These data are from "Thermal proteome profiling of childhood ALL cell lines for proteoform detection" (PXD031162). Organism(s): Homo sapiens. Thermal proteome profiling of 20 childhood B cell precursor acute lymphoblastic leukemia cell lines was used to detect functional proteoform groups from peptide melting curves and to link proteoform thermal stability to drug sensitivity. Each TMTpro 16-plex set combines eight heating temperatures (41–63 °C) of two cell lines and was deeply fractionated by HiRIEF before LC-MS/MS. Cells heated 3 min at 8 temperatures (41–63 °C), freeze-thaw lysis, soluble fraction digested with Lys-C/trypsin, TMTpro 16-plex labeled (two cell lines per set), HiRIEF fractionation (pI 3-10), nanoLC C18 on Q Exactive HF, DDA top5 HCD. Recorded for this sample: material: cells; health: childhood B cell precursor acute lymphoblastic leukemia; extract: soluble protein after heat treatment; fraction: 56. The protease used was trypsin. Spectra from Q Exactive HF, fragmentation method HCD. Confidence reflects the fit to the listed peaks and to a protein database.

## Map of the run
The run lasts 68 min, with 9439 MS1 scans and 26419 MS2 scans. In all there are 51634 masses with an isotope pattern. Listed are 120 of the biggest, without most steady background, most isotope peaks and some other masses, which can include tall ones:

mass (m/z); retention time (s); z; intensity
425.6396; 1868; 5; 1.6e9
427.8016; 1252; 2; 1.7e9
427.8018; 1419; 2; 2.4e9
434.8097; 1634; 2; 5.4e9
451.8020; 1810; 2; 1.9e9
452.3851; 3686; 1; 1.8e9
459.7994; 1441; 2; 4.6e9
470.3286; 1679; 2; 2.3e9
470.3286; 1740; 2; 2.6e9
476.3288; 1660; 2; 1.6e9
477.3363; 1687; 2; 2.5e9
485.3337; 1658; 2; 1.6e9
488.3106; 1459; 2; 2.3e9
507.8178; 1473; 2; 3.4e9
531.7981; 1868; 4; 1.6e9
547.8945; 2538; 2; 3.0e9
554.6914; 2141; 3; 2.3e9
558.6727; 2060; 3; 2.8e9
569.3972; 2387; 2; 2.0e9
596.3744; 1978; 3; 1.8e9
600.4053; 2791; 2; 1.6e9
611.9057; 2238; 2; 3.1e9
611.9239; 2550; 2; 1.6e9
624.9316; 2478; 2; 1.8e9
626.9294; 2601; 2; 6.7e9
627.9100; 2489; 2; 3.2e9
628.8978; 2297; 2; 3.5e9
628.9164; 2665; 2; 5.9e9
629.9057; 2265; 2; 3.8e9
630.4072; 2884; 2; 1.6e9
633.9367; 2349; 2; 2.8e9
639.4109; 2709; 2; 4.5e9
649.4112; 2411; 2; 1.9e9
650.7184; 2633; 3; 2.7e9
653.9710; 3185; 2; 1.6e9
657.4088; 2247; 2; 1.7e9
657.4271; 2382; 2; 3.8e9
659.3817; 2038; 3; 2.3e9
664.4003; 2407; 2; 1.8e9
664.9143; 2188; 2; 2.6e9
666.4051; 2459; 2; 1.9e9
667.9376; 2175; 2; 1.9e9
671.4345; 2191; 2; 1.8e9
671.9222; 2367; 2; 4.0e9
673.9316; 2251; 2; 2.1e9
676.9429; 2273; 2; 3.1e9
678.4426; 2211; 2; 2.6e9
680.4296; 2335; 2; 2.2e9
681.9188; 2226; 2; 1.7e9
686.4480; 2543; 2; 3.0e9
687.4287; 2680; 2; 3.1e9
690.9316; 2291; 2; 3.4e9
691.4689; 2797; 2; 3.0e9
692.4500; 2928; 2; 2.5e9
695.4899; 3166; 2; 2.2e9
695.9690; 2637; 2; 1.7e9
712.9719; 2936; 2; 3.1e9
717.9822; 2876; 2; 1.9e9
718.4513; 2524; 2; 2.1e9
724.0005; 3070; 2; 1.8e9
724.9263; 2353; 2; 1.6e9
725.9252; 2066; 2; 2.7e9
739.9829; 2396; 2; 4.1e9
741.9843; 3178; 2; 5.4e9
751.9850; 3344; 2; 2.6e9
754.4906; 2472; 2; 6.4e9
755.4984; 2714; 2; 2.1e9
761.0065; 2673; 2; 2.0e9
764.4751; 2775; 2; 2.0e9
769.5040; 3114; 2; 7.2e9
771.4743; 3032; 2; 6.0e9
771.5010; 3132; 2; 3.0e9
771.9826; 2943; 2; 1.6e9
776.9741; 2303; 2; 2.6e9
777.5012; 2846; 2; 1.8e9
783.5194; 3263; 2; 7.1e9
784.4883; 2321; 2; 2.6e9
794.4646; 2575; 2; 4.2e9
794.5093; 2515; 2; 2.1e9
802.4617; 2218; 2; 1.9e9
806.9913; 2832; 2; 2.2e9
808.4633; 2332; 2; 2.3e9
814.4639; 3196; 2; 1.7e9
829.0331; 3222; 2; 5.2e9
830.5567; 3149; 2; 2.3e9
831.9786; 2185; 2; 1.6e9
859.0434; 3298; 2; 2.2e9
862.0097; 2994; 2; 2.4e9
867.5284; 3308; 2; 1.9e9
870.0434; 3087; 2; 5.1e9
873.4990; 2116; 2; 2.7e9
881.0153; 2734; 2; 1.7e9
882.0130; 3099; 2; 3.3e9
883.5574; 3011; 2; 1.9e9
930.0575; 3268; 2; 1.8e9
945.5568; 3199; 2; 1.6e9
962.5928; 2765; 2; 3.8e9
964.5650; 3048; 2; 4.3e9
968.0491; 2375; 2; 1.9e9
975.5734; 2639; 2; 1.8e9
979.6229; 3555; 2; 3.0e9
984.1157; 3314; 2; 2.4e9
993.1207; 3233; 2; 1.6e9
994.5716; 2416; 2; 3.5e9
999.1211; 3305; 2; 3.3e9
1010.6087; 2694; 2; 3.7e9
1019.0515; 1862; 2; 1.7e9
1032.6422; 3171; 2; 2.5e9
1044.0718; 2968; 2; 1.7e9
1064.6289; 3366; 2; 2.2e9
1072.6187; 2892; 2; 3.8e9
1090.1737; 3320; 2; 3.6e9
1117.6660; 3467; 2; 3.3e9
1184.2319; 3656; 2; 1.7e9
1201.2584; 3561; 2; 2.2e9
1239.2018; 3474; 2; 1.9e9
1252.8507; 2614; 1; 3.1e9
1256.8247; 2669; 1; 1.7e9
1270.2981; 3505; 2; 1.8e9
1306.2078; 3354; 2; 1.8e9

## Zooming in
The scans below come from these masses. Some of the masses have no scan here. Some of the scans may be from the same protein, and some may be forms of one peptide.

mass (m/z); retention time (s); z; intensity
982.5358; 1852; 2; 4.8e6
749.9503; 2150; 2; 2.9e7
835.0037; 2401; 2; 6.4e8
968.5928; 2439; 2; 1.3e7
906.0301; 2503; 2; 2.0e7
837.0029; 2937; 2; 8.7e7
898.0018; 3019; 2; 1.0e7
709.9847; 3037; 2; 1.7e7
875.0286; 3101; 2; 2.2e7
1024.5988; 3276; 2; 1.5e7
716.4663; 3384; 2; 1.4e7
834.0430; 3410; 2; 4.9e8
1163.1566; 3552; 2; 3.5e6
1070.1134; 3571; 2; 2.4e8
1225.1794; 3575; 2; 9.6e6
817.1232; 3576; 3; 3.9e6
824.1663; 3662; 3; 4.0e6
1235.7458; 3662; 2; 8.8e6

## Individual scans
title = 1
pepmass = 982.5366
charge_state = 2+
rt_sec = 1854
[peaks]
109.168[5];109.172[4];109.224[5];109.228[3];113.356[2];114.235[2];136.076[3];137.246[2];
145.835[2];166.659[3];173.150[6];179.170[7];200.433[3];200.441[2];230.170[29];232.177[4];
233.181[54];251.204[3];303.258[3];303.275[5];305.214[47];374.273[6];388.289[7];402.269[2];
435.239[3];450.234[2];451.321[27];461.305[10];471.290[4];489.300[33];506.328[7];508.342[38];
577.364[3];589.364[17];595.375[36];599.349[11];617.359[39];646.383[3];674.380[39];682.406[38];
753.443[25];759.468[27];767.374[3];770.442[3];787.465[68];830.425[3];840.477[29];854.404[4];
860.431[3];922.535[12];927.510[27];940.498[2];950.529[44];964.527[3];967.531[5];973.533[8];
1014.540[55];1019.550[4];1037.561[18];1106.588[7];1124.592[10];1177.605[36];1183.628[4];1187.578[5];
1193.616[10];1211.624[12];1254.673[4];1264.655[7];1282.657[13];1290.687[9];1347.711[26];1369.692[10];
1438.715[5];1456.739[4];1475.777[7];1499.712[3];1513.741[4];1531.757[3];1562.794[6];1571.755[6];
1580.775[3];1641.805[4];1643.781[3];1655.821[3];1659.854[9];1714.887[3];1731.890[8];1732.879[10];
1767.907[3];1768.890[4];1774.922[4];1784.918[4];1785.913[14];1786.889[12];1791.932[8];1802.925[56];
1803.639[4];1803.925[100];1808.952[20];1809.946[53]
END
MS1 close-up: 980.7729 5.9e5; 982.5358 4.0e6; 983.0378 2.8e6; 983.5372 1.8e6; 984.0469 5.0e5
Peak identities: 451.321 [y(1) +K[+304.2071]]; 508.342 [y(2) +G]; 595.375 [y(3) +S]; 682.406 [y(4) +S]; 753.443 [y(5) +A]; 840.477 [y(6) +S]; 927.510 [y(7) +S]; 1014.540 [y(8) +S]; 1177.605 [y(9) +Y]; 1290.687 [y(10) +L]; 1347.711 [y(11) +G]; 1475.777 [y(12) +Q]; 1562.794 [y(13) +S]; 402.269 [b(1) +[+304.2071]-P]; 489.300 [b(2) +S]; 617.359 [b(3) +Q]; 674.380 [b(4) +G]; 787.465 [b(5) +L]; 950.529 [b(6) +Y]; 1037.561 [b(7) +S]; 1124.592 [b(8) +S]; 1211.624 [b(9) +S]; 1282.657 [b(10) +A]; 1369.692 [b(11) +S]; 1456.739 [b(12) +S]; 1513.741 [b(13) +G]; 577.364 [y(3)-H2O]; 471.290 [b(2)-H2O]; 599.349 [b(3)-H2O]; 770.442 [b(5)-NH3]; 1019.550 [b(7)-H2O]; 1106.588 [b(8)-H2O]; 1193.616 [b(9)-H2O]; 1264.655 [b(10)-H2O]; 1438.715 [b(12)-H2O]; 374.273 [a(1)]; 461.305 [a(2)]; 589.364 [a(3)]; 646.383 [a(4)]; 759.468 [a(5)]; 922.535 [a(6)]; 1183.628 [a(9)]; 1254.673 [a(10)]; 973.533 [parent-H2O++]; 136.076 [imm(Y)]; 305.214 [cleaved tag]
Peptide: [+304.2071]-PSQGLYSSSASSGK[+304.2071], 0.99

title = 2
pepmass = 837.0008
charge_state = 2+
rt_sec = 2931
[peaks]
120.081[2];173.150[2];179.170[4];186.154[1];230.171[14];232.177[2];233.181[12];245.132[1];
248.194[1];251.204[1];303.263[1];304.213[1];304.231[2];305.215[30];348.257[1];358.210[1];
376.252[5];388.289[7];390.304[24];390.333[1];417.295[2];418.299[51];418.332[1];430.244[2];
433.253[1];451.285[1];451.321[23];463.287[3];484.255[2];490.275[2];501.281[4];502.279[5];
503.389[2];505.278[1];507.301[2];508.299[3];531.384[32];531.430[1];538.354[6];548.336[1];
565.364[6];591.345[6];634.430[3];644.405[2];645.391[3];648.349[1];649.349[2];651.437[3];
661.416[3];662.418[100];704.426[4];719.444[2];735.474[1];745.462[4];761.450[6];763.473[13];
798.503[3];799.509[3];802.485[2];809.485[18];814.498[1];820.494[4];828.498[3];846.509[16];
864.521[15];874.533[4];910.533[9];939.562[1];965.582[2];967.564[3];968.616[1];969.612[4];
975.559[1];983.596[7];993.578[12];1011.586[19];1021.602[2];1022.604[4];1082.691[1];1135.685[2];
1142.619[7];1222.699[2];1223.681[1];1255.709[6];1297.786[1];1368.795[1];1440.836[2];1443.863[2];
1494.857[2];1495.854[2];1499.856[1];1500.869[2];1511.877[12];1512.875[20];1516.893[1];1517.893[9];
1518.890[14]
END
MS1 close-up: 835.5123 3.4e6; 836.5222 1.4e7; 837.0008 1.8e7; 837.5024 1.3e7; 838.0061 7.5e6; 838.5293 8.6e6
Peak identities: 451.321 [y(1) +K[+304.2071]]; 565.364 [y(2) +N]; 809.485 [y(4) +FP]; 910.533 [y(5) +T]; 1142.619 [y(7) +MT]; 1255.709 [y(8) +L]; 418.299 [b(1) +[+304.2071]-I]; 531.384 [b(2) +L]; 662.418 [b(3) +M]; 763.473 [b(4) +T]; 864.521 [b(5) +T]; 1011.586 [b(6) +F]; 548.336 [y(2)-NH3]; 644.405 [y(3)-H2O]; 645.391 [y(3)-NH3]; 745.462 [b(4)-H2O]; 846.509 [b(5)-H2O]; 993.578 [b(6)-H2O]; 390.304 [a(1)]; 503.389 [a(2)]; 634.430 [a(3)]; 735.474 [a(4)]; 983.596 [a(6)]; 245.132 [internal-LM]; 120.081 [imm(F)]; 305.215 [cleaved tag]
Peptide: [+304.2071]-ILMTTFPNK[+304.2071], 0.99

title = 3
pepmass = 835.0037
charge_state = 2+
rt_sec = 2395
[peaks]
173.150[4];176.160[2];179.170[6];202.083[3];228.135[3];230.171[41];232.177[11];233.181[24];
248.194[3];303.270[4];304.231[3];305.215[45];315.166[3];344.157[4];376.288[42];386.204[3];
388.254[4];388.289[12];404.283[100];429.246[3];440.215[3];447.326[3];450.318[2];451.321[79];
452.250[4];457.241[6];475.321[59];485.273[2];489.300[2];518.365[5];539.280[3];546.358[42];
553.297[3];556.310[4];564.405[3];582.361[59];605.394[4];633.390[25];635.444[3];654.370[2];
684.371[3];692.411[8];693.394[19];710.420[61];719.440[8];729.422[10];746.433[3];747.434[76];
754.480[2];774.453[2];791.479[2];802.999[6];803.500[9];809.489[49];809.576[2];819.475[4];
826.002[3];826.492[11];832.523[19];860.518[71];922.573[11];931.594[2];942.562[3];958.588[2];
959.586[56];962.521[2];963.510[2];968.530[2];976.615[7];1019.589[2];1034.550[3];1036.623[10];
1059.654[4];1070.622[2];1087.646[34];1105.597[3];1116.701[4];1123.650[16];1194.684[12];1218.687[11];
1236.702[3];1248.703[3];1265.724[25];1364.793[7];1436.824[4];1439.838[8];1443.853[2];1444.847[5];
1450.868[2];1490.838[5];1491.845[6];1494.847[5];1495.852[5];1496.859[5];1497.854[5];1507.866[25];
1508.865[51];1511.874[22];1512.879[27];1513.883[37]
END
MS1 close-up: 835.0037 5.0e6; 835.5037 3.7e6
Peak identities: 451.321 [y(1) +K[+304.2071]]; 582.361 [y(2) +M]; 710.420 [y(3) +Q]; 809.489 [y(4) +V]; 922.573 [y(5) +I]; 1036.623 [y(6) +N]; 1123.650 [y(7) +S]; 1194.684 [y(8) +A]; 1265.724 [y(9) +A]; 404.283 [b(1) +[+304.2071]-V]; 475.321 [b(2) +A]; 546.358 [b(3) +A]; 633.390 [b(4) +S]; 747.434 [b(5) +N]; 860.518 [b(6) +I]; 959.586 [b(7) +V]; 1087.646 [b(8) +Q]; 1218.687 [b(9) +M]; 692.411 [y(3)-H2O]; 693.394 [y(3)-NH3]; 791.479 [y(4)-H2O]; 1019.589 [y(6)-NH3]; 1248.703 [y(9)-NH3]; 729.422 [b(5)-H2O]; 942.562 [b(7)-NH3]; 1070.622 [b(8)-NH3]; 376.288 [a(1)]; 447.326 [a(2)]; 518.365 [a(3)]; 605.394 [a(4)]; 719.440 [a(5)]; 832.523 [a(6)]; 931.594 [a(7)]; 1059.654 [a(8)]; 826.002 [parent-H2O++]; 826.492 [parent-NH3++]; 202.083 [internal-SN]; 228.135 [internal-NI]; 315.166 [internal-SNI]; 344.157 [internal-AASN]; 386.204 [internal-ASNI]; 305.215 [cleaved tag]
Peptide: [+304.2071]-VAASNIVQMK[+304.2071], 0.99

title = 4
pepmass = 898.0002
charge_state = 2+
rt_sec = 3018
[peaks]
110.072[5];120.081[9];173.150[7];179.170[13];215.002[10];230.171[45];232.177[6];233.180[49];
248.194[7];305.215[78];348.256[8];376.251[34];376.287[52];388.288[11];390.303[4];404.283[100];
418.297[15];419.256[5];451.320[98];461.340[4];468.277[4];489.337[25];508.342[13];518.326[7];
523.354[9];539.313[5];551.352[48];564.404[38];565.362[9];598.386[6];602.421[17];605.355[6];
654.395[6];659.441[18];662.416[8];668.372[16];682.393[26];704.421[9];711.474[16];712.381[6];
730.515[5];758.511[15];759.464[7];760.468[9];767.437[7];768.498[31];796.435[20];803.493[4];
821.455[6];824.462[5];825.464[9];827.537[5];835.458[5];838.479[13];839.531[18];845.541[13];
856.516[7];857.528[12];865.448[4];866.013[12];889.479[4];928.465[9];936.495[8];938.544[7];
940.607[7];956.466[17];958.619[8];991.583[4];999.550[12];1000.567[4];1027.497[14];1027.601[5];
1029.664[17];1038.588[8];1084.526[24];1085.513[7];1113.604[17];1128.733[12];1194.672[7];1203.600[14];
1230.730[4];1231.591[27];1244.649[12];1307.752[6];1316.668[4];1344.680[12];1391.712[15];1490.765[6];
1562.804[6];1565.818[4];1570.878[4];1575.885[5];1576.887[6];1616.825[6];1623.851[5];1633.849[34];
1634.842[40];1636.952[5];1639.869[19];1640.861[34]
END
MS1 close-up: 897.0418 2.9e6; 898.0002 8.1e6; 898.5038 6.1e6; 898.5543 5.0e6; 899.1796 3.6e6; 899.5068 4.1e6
Peak identities: 451.320 [y(1) +K[+304.2071]]; 564.404 [y(2) +L]; 711.474 [y(3) +F]; 768.498 [y(4) +G]; 839.531 [y(5) +A]; 1113.604 [y(7) +NC[+57.0215]]; 1244.649 [y(8) +M]; 1391.712 [y(9) +F]; 404.283 [b(1) +[+304.2071]-V]; 551.352 [b(2) +F]; 682.393 [b(3) +M]; 796.435 [b(4) +N]; 956.466 [b(5) +C[+57.0215]]; 1027.497 [b(6) +A]; 1084.526 [b(7) +G]; 1231.591 [b(8) +F]; 1344.680 [b(9) +L]; 376.287 [a(1)]; 523.354 [a(2)]; 654.395 [a(3)]; 928.465 [a(5)]; 1203.600 [a(8)]; 889.479 [parent-NH3++]; 120.081 [imm(F)]; 305.215 [cleaved tag]
Peptide: [+304.2071]-VFMNC[+57.0215]AGFLK[+304.2071], 0.99

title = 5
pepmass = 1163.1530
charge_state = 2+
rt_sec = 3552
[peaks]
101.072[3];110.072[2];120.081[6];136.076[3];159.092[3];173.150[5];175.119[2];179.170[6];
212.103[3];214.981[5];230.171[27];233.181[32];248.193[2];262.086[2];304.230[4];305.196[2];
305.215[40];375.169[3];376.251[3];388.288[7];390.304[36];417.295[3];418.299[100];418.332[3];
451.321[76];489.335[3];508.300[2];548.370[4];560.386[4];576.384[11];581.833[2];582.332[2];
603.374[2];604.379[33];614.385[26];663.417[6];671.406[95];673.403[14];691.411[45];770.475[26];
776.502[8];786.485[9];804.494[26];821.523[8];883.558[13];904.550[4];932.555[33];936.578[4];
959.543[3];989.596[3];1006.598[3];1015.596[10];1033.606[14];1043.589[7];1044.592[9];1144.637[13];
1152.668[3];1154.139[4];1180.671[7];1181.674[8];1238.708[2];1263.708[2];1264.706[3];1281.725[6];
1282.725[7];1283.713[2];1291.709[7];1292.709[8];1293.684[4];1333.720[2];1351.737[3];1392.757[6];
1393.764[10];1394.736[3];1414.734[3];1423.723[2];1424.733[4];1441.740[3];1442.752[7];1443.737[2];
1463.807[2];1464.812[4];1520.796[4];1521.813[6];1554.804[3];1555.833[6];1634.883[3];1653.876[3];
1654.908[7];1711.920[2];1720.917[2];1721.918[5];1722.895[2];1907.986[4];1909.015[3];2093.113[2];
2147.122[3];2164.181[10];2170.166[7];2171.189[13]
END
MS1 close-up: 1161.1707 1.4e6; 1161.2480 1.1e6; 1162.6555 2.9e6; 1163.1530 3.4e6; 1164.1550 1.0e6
Peak identities: 451.321 [y(1) +K[+304.2071]]; 614.385 [y(2) +Y]; 671.406 [y(3) +G]; 770.475 [y(4) +V]; 883.558 [y(5) +L]; 1043.589 [y(6) +C[+57.0215]]; 1144.637 [y(7) +T]; 1291.709 [y(8) +F]; 1392.757 [y(9) +T]; 1720.917 [y(12) +SLQ]; 418.299 [b(1) +[+304.2071]-L]; 604.379 [b(2) +W]; 691.411 [b(3) +S]; 804.494 [b(4) +L]; 932.555 [b(5) +Q]; 1033.606 [b(6) +T]; 1180.671 [b(7) +F]; 1281.725 [b(8) +T]; 1441.740 [b(9) +C[+57.0215]]; 673.403 [b(3)-H2O]; 786.485 [b(4)-H2O]; 1015.596 [b(6)-H2O]; 1263.708 [b(8)-H2O]; 1424.733 [b(9)-NH3]; 390.304 [a(1)]; 576.384 [a(2)]; 663.417 [a(3)]; 776.502 [a(4)]; 1152.668 [a(7)]; 1154.139 [parent-NH3++]; 262.086 [internal-TC[+57.0215]]; 375.169 [internal-TC[+57.0215]L]; 101.072 [imm(Q)]; 120.081 [imm(F)]; 136.076 [imm(Y)]; 159.092 [imm(W)]; 305.215 [cleaved tag]; 1044.592 [y(6) iso1]; 1181.674 [b(7) iso1]; 1264.706 [b(8)-H2O iso1]; 1282.725 [b(8) iso1]; 1292.709 [y(8) iso1]; 1393.764 [y(9) iso1]; 1442.752 [b(9) iso1]; 1721.918 [y(12) iso1]
Peptide: [+304.2071]-LWSLQTFTC[+57.0215]LVGYK[+304.2071] with an M+1 precursor, 0.99

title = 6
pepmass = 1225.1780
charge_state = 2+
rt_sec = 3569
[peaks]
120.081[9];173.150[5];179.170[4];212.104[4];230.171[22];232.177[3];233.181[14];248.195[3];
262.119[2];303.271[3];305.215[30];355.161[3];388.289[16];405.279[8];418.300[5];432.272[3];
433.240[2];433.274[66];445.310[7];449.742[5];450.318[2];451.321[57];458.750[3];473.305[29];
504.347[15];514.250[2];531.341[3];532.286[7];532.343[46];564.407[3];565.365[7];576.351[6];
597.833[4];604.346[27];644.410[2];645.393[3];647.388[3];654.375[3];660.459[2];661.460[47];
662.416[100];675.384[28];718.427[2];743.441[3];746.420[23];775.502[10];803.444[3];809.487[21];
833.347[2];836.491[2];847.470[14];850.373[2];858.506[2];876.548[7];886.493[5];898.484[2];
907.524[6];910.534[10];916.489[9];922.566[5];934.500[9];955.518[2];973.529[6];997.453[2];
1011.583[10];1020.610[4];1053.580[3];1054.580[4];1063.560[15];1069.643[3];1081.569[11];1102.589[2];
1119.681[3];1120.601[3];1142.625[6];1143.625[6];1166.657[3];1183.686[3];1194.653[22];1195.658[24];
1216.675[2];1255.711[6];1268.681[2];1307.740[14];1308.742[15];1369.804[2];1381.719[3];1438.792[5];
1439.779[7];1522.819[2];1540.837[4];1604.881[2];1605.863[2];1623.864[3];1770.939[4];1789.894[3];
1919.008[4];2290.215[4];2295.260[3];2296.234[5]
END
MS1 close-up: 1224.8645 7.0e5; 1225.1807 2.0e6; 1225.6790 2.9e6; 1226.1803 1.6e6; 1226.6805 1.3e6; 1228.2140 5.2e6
Relative to scan 2, this peptide measures about 776.35 Da heavier. Shared peaks include scan 2's y(1), y(2), y(4), y(5), y(7) and y(8). Shifted by that mass: scan 2's b(1) to 1194.653 (b(9) here), b(2) to 1307.740 (b(10) here), b(3) to 1438.792 (b(11) here).
Peak identities: 451.321 [y(1) +K[+304.2071]]; 565.365 [y(2) +N]; 662.416 [y(3) +P]; 809.487 [y(4) +F]; 910.534 [y(5) +T]; 1011.583 [y(6) +T]; 1142.625 [y(7) +M]; 1255.711 [y(8) +L]; 473.305 [b(2) +[+304.2071]-PA]; 604.346 [b(3) +M]; 675.384 [b(4) +A]; 746.420 [b(5) +A]; 847.470 [b(6) +T]; 934.500 [b(7) +S]; 1081.569 [b(8) +F]; 1194.653 [b(9) +I]; 1307.740 [b(10) +L]; 1438.792 [b(11) +M]; 644.410 [y(3)-H2O]; 645.393 [y(3)-NH3]; 916.489 [b(7)-H2O]; 1063.560 [b(8)-H2O]; 445.310 [a(2)]; 576.351 [a(3)]; 647.388 [a(4)]; 718.427 [a(5)]; 1053.580 [a(8)]; 1166.657 [a(9)]; 1216.675 [parent-NH3++]; 212.104 [internal-PN]; 120.081 [imm(F)]; 305.215 [cleaved tag]; 1143.625 [y(7) iso1]; 1195.658 [b(9) iso1]; 1308.742 [b(10) iso1]
Peptide: [+304.2071]-PAMAATSFILMTTFPNK[+304.2071], 0.99

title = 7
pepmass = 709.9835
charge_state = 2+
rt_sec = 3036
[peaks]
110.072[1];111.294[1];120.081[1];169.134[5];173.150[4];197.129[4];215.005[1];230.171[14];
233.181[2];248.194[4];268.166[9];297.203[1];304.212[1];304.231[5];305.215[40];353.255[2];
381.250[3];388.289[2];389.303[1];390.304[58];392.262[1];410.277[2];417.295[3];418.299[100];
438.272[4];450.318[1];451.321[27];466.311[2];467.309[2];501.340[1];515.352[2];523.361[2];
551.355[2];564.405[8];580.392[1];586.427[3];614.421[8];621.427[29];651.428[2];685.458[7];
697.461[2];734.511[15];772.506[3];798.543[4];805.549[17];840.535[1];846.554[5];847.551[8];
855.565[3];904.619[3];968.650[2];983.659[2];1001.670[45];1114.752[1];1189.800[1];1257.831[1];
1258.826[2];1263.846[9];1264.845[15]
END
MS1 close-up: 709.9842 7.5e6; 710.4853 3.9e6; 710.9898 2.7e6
Peak identities: 451.321 [y(1) +K[+304.2071]]; 564.405 [y(2) +L]; 621.427 [y(3) +G]; 734.511 [y(4) +L]; 805.549 [y(5) +A]; 904.619 [y(6) +V]; 1001.670 [y(7) +P]; 501.340 [y(7)++]; 418.299 [b(1) +[+304.2071]-I]; 515.352 [b(2) +P]; 614.421 [b(3) +V]; 685.458 [b(4) +A]; 798.543 [b(5) +L]; 855.565 [b(6) +G]; 968.650 [b(7) +L]; 390.304 [a(1)]; 586.427 [a(3)]; 169.134 [internal-PV-CO]; 197.129 [internal-PV]; 268.166 [internal-PVA]; 381.250 [internal-PVAL]; 438.272 [internal-PVALG]; 551.355 [internal-PVALGL]; 305.215 [cleaved tag]
Peptide: [+304.2071]-IPVALGLK[+304.2071], 0.99

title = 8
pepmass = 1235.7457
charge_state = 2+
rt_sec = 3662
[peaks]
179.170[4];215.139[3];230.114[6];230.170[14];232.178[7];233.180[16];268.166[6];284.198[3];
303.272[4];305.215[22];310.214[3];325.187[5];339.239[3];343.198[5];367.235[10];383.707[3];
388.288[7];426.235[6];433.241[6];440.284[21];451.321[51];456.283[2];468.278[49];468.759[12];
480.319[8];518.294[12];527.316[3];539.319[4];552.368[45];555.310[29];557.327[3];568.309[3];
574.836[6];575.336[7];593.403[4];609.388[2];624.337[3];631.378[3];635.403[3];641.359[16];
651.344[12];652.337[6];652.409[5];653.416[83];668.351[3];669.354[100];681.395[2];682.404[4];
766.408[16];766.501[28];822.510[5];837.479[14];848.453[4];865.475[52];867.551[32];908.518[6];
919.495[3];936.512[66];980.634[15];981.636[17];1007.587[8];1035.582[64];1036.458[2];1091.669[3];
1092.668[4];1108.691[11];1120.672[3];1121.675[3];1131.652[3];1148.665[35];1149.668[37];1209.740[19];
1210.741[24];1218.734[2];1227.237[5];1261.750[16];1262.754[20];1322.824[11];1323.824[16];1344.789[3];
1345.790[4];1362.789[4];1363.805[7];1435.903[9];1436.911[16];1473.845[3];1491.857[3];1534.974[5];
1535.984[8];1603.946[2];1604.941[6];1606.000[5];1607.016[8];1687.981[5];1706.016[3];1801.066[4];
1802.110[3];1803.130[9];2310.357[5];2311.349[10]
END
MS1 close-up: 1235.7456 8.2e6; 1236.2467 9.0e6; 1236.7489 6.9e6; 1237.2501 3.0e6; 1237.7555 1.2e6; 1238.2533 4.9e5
Peak identities: 451.321 [y(1) +K[+304.2071]]; 552.368 [y(2) +T]; 653.416 [y(3) +T]; 766.501 [y(4) +I]; 867.551 [y(5) +T]; 980.634 [y(6) +L]; 1108.691 [y(7) +Q]; 1209.740 [y(8) +T]; 1322.824 [y(9) +I]; 1435.903 [y(10) +I]; 1534.974 [y(11) +V]; 1606.000 [y(12) +A]; 468.278 [b(1) +[+304.2071]-Y]; 555.310 [b(2) +S]; 669.354 [b(3) +N]; 766.408 [b(4) +P]; 865.475 [b(5) +V]; 936.512 [b(6) +A]; 1035.582 [b(7) +V]; 1148.665 [b(8) +I]; 1261.750 [b(9) +I]; 1362.789 [b(10) +T]; 1603.946 [b(12) +QL]; 635.403 [y(3)-H2O]; 1091.669 [y(7)-NH3]; 651.344 [b(3)-H2O]; 848.453 [b(5)-NH3]; 919.495 [b(6)-NH3]; 1344.789 [b(10)-H2O]; 440.284 [a(1)]; 527.316 [a(2)]; 641.359 [a(3)]; 837.479 [a(5)]; 908.518 [a(6)]; 1007.587 [a(7)]; 1120.672 [a(8)]; 1227.237 [parent-NH3++]; 215.139 [internal-IT]; 230.114 [internal-TQ]; 268.166 [internal-PVA]; 284.198 [internal-AVI]; 325.187 [internal-ITQ-H2O]; 343.198 [internal-ITQ]; 367.235 [internal-PVAV]; 456.283 [internal-IITQ]; 480.319 [internal-PVAVI]; 593.403 [internal-PVAVII]; 305.215 [cleaved tag]; 981.636 [y(6) iso1]; 1092.668 [y(7)-NH3 iso1]; 1121.675 [a(8) iso1]; 1149.668 [b(8) iso1]; 1210.741 [y(8) iso1]; 1262.754 [b(9) iso1]; 1323.824 [y(9) iso1]; 1345.790 [b(10)-H2O iso1]; 1535.984 [y(11) iso1]; 1607.016 [y(12) iso1]
Peptide: [+304.2071]-YSNPVAVIITQLTITTK[+304.2071], 0.99

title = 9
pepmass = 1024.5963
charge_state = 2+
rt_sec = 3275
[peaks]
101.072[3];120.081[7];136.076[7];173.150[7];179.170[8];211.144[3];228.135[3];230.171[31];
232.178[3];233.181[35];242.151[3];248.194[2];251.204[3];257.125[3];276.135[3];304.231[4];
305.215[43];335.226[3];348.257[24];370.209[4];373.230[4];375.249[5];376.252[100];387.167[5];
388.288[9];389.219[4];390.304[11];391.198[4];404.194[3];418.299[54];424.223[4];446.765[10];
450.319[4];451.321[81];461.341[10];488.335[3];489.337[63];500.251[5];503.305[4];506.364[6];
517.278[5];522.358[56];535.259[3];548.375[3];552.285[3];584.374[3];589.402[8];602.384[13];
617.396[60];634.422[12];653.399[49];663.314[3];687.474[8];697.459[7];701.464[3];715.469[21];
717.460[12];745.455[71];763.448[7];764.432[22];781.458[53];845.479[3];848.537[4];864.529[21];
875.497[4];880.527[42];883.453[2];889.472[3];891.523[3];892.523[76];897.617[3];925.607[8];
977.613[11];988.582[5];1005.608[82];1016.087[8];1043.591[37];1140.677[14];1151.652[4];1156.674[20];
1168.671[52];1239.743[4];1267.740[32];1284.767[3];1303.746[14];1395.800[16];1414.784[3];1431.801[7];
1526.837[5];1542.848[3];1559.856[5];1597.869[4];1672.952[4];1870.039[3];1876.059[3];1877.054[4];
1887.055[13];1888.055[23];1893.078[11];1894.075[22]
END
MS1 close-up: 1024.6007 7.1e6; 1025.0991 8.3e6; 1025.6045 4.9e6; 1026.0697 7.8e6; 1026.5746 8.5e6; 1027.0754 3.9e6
Peak identities: 451.321 [y(1) +K[+304.2071]]; 522.358 [y(2) +A]; 653.399 [y(3) +M]; 781.458 [y(4) +Q]; 880.527 [y(5) +V]; 1043.591 [y(6) +Y]; 1156.674 [y(7) +L]; 1303.746 [y(8) +F]; 1431.801 [y(9) +Q]; 1559.856 [y(10) +Q]; 1672.952 [y(11) +L]; 376.252 [b(1) +[+304.2071]-A]; 489.337 [b(2) +L]; 617.396 [b(3) +Q]; 745.455 [b(4) +Q]; 892.523 [b(5) +F]; 1005.608 [b(6) +L]; 1168.671 [b(7) +Y]; 1267.740 [b(8) +V]; 1395.800 [b(9) +Q]; 1526.837 [b(10) +M]; 1597.869 [b(11) +A]; 763.448 [y(4)-H2O]; 764.432 [y(4)-NH3]; 1414.784 [y(9)-NH3]; 875.497 [b(5)-NH3]; 988.582 [b(6)-NH3]; 1151.652 [b(7)-NH3]; 348.257 [a(1)]; 461.341 [a(2)]; 589.402 [a(3)]; 717.460 [a(4)]; 864.529 [a(5)]; 977.613 [a(6)]; 1140.677 [a(7)]; 1239.743 [a(8)]; 1016.087 [parent-NH3++]; 228.135 [internal-VQ]; 242.151 [internal-LQ]; 257.125 [internal-QQ]; 276.135 [internal-QF]; 370.209 [internal-LQQ]; 389.219 [internal-QFL]; 391.198 [internal-YVQ]; 404.194 [internal-QQF]; 424.223 [internal-FLY]; 517.278 [internal-LQQF]; 552.285 [internal-QFLY]; 101.072 [imm(Q)]; 120.081 [imm(F)]; 136.076 [imm(Y)]; 305.215 [cleaved tag]
Peptide: [+304.2071]-ALQQFLYVQMAK[+304.2071], 0.99

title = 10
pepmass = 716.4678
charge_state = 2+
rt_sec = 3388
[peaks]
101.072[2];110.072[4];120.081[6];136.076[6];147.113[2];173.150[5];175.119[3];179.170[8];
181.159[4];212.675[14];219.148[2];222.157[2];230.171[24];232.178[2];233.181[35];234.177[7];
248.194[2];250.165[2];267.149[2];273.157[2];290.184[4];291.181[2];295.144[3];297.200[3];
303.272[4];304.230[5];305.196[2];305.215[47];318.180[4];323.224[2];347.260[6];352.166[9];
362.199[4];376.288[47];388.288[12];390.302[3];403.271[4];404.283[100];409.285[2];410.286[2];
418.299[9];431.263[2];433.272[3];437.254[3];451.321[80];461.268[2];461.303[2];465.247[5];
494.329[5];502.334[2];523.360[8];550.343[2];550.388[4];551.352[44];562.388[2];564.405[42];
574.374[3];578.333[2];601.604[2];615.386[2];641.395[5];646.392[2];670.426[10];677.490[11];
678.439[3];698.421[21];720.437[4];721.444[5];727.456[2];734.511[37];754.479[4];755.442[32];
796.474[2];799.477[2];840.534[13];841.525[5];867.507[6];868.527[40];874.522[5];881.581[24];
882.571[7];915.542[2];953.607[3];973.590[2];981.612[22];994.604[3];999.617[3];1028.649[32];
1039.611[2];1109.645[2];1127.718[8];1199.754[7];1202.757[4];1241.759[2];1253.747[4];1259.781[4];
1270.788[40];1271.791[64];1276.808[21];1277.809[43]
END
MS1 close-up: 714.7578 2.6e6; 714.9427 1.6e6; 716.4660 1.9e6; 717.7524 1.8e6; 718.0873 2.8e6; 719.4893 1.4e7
Peak identities: 451.321 [y(1) +K[+304.2071]]; 564.405 [y(2) +L]; 677.490 [y(3) +L]; 734.511 [y(4) +G]; 881.581 [y(5) +F]; 1028.649 [y(6) +F]; 404.283 [b(1) +[+304.2071]-V]; 551.352 [b(2) +F]; 698.421 [b(3) +F]; 755.442 [b(4) +G]; 868.527 [b(5) +L]; 981.612 [b(6) +L]; 376.288 [a(1)]; 523.360 [a(2)]; 670.426 [a(3)]; 840.534 [a(5)]; 267.149 [internal-FF-CO]; 295.144 [internal-FF]; 318.180 [internal-FGL]; 352.166 [internal-FFG]; 431.263 [internal-FGLL]; 465.247 [internal-FFGL]; 120.081 [imm(F)]; 305.215 [cleaved tag]
Peptide: [+304.2071]-VFFGLLK[+304.2071], 0.99

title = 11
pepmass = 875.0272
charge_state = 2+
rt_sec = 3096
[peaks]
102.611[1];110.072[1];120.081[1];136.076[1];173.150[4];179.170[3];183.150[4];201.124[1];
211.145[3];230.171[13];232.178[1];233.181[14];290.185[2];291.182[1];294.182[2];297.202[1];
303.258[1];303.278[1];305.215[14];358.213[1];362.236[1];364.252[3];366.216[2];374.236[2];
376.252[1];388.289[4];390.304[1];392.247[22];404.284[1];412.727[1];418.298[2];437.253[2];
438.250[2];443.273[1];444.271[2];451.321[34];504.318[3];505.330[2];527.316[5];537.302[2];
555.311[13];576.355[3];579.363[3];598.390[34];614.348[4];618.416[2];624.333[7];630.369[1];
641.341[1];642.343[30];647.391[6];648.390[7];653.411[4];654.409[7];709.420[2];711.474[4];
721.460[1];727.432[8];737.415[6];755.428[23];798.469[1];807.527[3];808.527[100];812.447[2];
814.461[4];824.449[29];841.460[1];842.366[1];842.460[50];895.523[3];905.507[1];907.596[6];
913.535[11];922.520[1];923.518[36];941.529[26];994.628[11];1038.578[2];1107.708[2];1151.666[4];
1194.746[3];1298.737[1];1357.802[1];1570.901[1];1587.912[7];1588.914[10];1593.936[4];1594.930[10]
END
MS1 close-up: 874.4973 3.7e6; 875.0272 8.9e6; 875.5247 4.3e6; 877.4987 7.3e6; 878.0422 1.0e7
Peak identities: 451.321 [y(1) +K[+304.2071]]; 598.390 [y(2) +F]; 711.474 [y(3) +I]; 808.527 [y(4) +P]; 907.596 [y(5) +V]; 994.628 [y(6) +S]; 1107.708 [y(7) +I]; 1194.746 [y(8) +S]; 1357.802 [y(9) +Y]; 392.247 [b(1) +[+304.2071]-S]; 555.311 [b(2) +Y]; 642.343 [b(3) +S]; 755.428 [b(4) +I]; 842.460 [b(5) +S]; 941.529 [b(6) +V]; 1038.578 [b(7) +P]; 1151.666 [b(8) +I]; 1298.737 [b(9) +F]; 537.302 [b(2)-H2O]; 624.333 [b(3)-H2O]; 737.415 [b(4)-H2O]; 824.449 [b(5)-H2O]; 923.518 [b(6)-H2O]; 364.252 [a(1)]; 527.316 [a(2)]; 614.348 [a(3)]; 727.432 [a(4)]; 814.461 [a(5)]; 913.535 [a(6)]; 183.150 [internal-PI-CO]; 201.124 [internal-SI]; 211.145 [internal-PI]; 358.213 [internal-PIF]; 120.081 [imm(F)]; 136.076 [imm(Y)]; 305.215 [cleaved tag]
Peptide: [+304.2071]-SYSISVPIFK[+304.2071], 0.99

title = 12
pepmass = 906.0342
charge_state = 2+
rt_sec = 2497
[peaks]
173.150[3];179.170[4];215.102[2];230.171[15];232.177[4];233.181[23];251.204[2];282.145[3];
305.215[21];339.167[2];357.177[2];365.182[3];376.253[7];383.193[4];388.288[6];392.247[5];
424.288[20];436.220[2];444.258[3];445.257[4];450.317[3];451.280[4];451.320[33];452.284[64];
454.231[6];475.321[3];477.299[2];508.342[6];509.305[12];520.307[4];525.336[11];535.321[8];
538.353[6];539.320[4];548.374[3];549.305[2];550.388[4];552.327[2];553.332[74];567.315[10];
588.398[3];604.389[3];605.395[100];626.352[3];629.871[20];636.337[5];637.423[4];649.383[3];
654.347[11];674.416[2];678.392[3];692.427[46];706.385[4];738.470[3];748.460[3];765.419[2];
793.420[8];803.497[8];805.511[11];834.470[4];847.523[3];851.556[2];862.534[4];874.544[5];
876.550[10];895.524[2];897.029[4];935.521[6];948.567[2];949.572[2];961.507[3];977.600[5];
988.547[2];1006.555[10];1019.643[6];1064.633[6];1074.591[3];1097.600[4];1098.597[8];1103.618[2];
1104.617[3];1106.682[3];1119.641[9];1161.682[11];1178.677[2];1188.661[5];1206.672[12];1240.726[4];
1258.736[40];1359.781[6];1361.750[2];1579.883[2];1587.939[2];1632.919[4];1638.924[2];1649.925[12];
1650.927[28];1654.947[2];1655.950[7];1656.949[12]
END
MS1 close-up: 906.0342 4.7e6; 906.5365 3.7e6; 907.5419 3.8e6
Peak identities: 451.320 [y(1) +K[+304.2071]]; 508.342 [y(2) +G]; 605.395 [y(3) +P]; 692.427 [y(4) +S]; 805.511 [y(5) +L]; 876.550 [y(6) +A]; 977.600 [y(7) +T]; 1064.633 [y(8) +S]; 1161.682 [y(9) +P]; 1258.736 [y(10) +P]; 629.871 [y(10)++]; 1359.781 [y(11) +T]; 452.284 [b(1) +[+304.2071]-F]; 553.332 [b(2) +T]; 834.470 [b(5) +PPS]; 935.521 [b(6) +T]; 1006.555 [b(7) +A]; 1119.641 [b(8) +L]; 1206.672 [b(9) +S]; 674.416 [y(4)-H2O]; 1240.726 [y(10)-H2O]; 535.321 [b(2)-H2O]; 988.547 [b(7)-H2O]; 1188.661 [b(9)-H2O]; 424.288 [a(1)]; 525.336 [a(2)]; 1178.677 [a(9)]; 897.029 [parent-H2O++]; 282.145 [internal-PPS]; 357.177 [internal-PSTA]; 383.193 [internal-TPPS]; 454.231 [internal-PPSTA]; 567.315 [internal-PPSTAL]; 305.215 [cleaved tag]
Peptide: [+304.2071]-FTPPSTALSPGK[+304.2071], 0.99

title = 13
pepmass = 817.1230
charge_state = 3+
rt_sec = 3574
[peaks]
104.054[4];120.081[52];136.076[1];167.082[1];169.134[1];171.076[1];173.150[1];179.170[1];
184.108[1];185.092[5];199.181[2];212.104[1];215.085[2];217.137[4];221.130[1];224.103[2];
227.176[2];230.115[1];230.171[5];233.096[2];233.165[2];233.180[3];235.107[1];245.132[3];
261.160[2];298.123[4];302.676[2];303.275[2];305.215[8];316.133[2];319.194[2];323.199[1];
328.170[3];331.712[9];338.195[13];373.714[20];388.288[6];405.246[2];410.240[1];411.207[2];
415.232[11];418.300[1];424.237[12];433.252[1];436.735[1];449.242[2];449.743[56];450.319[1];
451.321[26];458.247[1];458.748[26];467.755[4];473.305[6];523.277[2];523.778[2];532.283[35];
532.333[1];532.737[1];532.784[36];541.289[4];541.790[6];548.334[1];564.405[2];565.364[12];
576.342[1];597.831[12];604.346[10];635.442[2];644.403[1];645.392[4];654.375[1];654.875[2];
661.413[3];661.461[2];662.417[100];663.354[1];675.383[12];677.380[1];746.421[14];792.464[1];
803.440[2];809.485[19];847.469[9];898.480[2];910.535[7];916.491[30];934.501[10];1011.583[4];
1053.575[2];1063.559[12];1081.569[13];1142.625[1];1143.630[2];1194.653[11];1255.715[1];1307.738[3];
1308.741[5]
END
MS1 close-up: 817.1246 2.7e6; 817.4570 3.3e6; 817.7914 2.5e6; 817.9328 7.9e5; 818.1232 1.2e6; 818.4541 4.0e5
Same neutral mass as scan 6, at another charge and at about the same time. The peaks in common include that scan's y(1), y(2), y(3), y(4), y(5), y(6), y(7) and y(8).
Peak identities: 451.321 [y(1) +K[+304.2071]]; 565.364 [y(2) +N]; 662.417 [y(3) +P]; 331.712 [y(3)++]; 809.485 [y(4) +F]; 405.246 [y(4)++]; 910.535 [y(5) +T]; 1011.583 [y(6) +T]; 1142.625 [y(7) +M]; 1255.715 [y(8) +L]; 473.305 [b(2) +[+304.2071]-PA]; 604.346 [b(3) +M]; 675.383 [b(4) +A]; 746.421 [b(5) +A]; 847.469 [b(6) +T]; 934.501 [b(7) +S]; 1081.569 [b(8) +F]; 1194.653 [b(9) +I]; 1307.738 [b(10) +L]; 548.334 [y(2)-NH3]; 644.403 [y(3)-H2O]; 645.392 [y(3)-NH3]; 323.199 [y(3)-NH3++]; 792.464 [y(4)-NH3]; 916.491 [b(7)-H2O]; 1063.559 [b(8)-H2O]; 1053.575 [a(8)]; 184.108 [internal-PN-CO]; 199.181 [internal-IL-CO]; 212.104 [internal-PN]; 215.085 [internal-MT-H2O]; 217.137 [internal-LM-CO]; 227.176 [internal-IL]; 233.096 [internal-MT]; 233.165 [internal-FI-CO]; 235.107 [internal-SF]; 245.132 [internal-LM]; 261.160 [internal-FI]; 449.242 [internal-TSFI]; 104.054 [imm(M)]; 120.081 [imm(F)]; 305.215 [cleaved tag]; 1143.630 [y(7) iso1]
Peptide: [+304.2071]-PAMAATSFILMTTFPNK[+304.2071], 0.99

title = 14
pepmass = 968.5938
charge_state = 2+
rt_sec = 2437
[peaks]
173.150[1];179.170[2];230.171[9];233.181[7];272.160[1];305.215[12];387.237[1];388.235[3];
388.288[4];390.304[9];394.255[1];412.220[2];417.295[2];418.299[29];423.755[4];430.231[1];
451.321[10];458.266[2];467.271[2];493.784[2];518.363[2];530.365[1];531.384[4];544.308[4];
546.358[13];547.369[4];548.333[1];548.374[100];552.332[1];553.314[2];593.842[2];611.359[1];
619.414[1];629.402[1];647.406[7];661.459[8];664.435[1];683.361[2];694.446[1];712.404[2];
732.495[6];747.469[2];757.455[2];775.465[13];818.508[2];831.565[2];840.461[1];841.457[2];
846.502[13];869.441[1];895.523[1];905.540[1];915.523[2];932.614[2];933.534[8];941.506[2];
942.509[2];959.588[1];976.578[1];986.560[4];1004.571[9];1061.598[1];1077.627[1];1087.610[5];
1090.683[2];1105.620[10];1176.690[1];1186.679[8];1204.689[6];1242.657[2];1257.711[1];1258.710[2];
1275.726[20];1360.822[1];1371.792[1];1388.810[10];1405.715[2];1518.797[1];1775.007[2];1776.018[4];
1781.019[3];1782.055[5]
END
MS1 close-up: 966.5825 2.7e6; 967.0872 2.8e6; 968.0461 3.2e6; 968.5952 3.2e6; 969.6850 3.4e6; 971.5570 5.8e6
Peak identities: 451.321 [y(1) +K[+304.2071]]; 548.374 [y(2) +P]; 661.459 [y(3) +I]; 732.495 [y(4) +A]; 831.565 [y(5) +V]; 932.614 [y(6) +T]; 1090.683 [y(8) +SA]; 418.299 [b(1) +[+304.2071]-L]; 546.358 [b(2) +Q]; 647.406 [b(3) +T]; 775.465 [b(4) +Q]; 846.502 [b(5) +A]; 933.534 [b(6) +S]; 1004.571 [b(7) +A]; 1105.620 [b(8) +T]; 1204.689 [b(9) +V]; 1275.726 [b(10) +A]; 1388.810 [b(11) +I]; 530.365 [y(2)-H2O]; 757.455 [b(4)-H2O]; 915.523 [b(6)-H2O]; 986.560 [b(7)-H2O]; 1087.610 [b(8)-H2O]; 1186.679 [b(9)-H2O]; 1257.711 [b(10)-H2O]; 1258.710 [b(10)-NH3]; 1371.792 [b(11)-NH3]; 390.304 [a(1)]; 518.363 [a(2)]; 619.414 [a(3)]; 747.469 [a(4)]; 818.508 [a(5)]; 905.540 [a(6)]; 976.578 [a(7)]; 1077.627 [a(8)]; 1176.690 [a(9)]; 1360.822 [a(11)]; 959.588 [parent-H2O++]; 272.160 [internal-ATV]; 305.215 [cleaved tag]
Peptide: [+304.2071]-LQTQASATVAIPK[+304.2071], 0.99

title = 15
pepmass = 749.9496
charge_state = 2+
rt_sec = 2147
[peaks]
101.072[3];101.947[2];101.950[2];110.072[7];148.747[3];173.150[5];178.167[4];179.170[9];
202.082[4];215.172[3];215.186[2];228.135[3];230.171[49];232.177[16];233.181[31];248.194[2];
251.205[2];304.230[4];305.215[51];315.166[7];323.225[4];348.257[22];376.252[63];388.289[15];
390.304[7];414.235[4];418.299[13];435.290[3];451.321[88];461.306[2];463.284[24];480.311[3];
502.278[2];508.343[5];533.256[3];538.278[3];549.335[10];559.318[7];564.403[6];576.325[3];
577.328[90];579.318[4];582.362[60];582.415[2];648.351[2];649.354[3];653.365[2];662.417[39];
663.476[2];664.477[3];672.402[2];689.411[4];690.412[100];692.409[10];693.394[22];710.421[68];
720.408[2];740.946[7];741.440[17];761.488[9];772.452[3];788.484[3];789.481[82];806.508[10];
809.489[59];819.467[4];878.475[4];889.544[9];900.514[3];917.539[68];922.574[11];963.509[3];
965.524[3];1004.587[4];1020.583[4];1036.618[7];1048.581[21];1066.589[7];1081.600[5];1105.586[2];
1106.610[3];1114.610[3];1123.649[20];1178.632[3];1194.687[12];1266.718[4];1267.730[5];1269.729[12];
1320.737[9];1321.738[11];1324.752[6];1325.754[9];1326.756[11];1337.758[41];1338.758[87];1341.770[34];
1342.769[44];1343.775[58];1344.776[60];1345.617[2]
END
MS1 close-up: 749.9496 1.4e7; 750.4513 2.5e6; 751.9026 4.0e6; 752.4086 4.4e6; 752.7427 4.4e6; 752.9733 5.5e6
Against scan 3, this peptide measures about 170.11 Da lighter. Recurring here: that scan's y(1), y(2), y(3), y(4), y(5), y(6) and y(7). Shifted by that mass: scan 3's b(3) to 376.252 (b(1) here), b(4) to 463.284 (b(2) here), b(5) to 577.328 (b(3) here), b(6) to 690.412 (b(4) here), b(7) to 789.481 (b(5) here).
Peak identities: 451.321 [y(1) +K[+304.2071]]; 582.362 [y(2) +M]; 710.421 [y(3) +Q]; 809.489 [y(4) +V]; 922.574 [y(5) +I]; 1036.618 [y(6) +N]; 1123.649 [y(7) +S]; 376.252 [b(1) +[+304.2071]-A]; 463.284 [b(2) +S]; 577.328 [b(3) +N]; 690.412 [b(4) +I]; 789.481 [b(5) +V]; 917.539 [b(6) +Q]; 1048.581 [b(7) +M]; 692.409 [y(3)-H2O]; 693.394 [y(3)-NH3]; 559.318 [b(3)-H2O]; 672.402 [b(4)-H2O]; 772.452 [b(5)-NH3]; 900.514 [b(6)-NH3]; 348.257 [a(1)]; 435.290 [a(2)]; 549.335 [a(3)]; 662.417 [a(4)]; 761.488 [a(5)]; 889.544 [a(6)]; 1020.583 [a(7)]; 740.946 [parent-H2O++]; 741.440 [parent-NH3++]; 202.082 [internal-SN]; 228.135 [internal-NI]; 315.166 [internal-SNI]; 414.235 [internal-SNIV]; 101.072 [imm(Q)]; 305.215 [cleaved tag]
Peptide: [+304.2071]-ASNIVQMK[+304.2071], 0.99

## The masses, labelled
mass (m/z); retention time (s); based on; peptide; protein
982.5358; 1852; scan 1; [+304.2071]-PSQGLYSSSASSGK[+304.2071]; UBR5
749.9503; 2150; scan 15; [+304.2071]-ASNIVQMK[+304.2071]; PSMB2
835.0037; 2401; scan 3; [+304.2071]-VAASNIVQMK[+304.2071]; PSMB2
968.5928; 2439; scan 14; [+304.2071]-LQTQASATVAIPK[+304.2071]; HDLBP
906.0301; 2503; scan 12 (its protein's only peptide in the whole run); [+304.2071]-FTPPSTALSPGK[+304.2071]; RUNX1 (rests on one peptide)
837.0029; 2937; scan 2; [+304.2071]-ILMTTFPNK[+304.2071]; NSFL1C
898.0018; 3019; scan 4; [+304.2071]-VFMNC[+57.0215]AGFLK[+304.2071]; SUPT6H
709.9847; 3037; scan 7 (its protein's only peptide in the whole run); [+304.2071]-IPVALGLK[+304.2071]; IL1B (rests on one peptide)
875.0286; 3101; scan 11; [+304.2071]-SYSISVPIFK[+304.2071]; HDLBP
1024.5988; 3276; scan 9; [+304.2071]-ALQQFLYVQMAK[+304.2071]; SUPT6H
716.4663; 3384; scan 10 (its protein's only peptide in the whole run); [+304.2071]-VFFGLLK[+304.2071]; TAF5 (rests on one peptide)
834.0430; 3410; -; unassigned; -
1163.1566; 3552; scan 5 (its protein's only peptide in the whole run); [+304.2071]-LWSLQTFTC[+57.0215]LVGYK[+304.2071] with an M+1 precursor; TAF5 (rests on one peptide)
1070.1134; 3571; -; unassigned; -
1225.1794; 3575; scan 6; [+304.2071]-PAMAATSFILMTTFPNK[+304.2071]; NSFL1C
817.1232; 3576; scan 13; [+304.2071]-PAMAATSFILMTTFPNK[+304.2071]; NSFL1C
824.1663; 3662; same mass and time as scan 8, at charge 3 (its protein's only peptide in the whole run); [+304.2071]-YSNPVAVIITQLTITTK[+304.2071]; KCTD6 (rests on one peptide)
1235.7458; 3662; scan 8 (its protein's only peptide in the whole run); [+304.2071]-YSNPVAVIITQLTITTK[+304.2071]; KCTD6 (rests on one peptide)

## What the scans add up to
- Scans 2, 6 and 13: 2 peptides of NSFL1 cofactor p47 (NSFL1C, Q9UNZ2). These scans cover residues 330-346 of its 370 residues.
- Scans 3 and 15: 2 peptides of Proteasome subunit beta type-2 (PSMB2, P49721). These scans cover residues 20-29 of its 201 residues.
- Scans 4 and 9: 2 peptides of Transcription elongation factor SPT6 (SUPT6H, Q7KZ85). These scans cover residues 716-727 and 1027-1036 of its 1726 residues.
- Scans 5 and 10: 2 peptides of Transcription initiation factor TFIID subunit 5 (TAF5, Q15542). These scans cover residues 372-378 and 569-582 of its 800 residues.
- Scans 11 and 14: 2 peptides of Vigilin (HDLBP, Q00341). These scans cover residues 147-159 and 581-590 of its 1268 residues.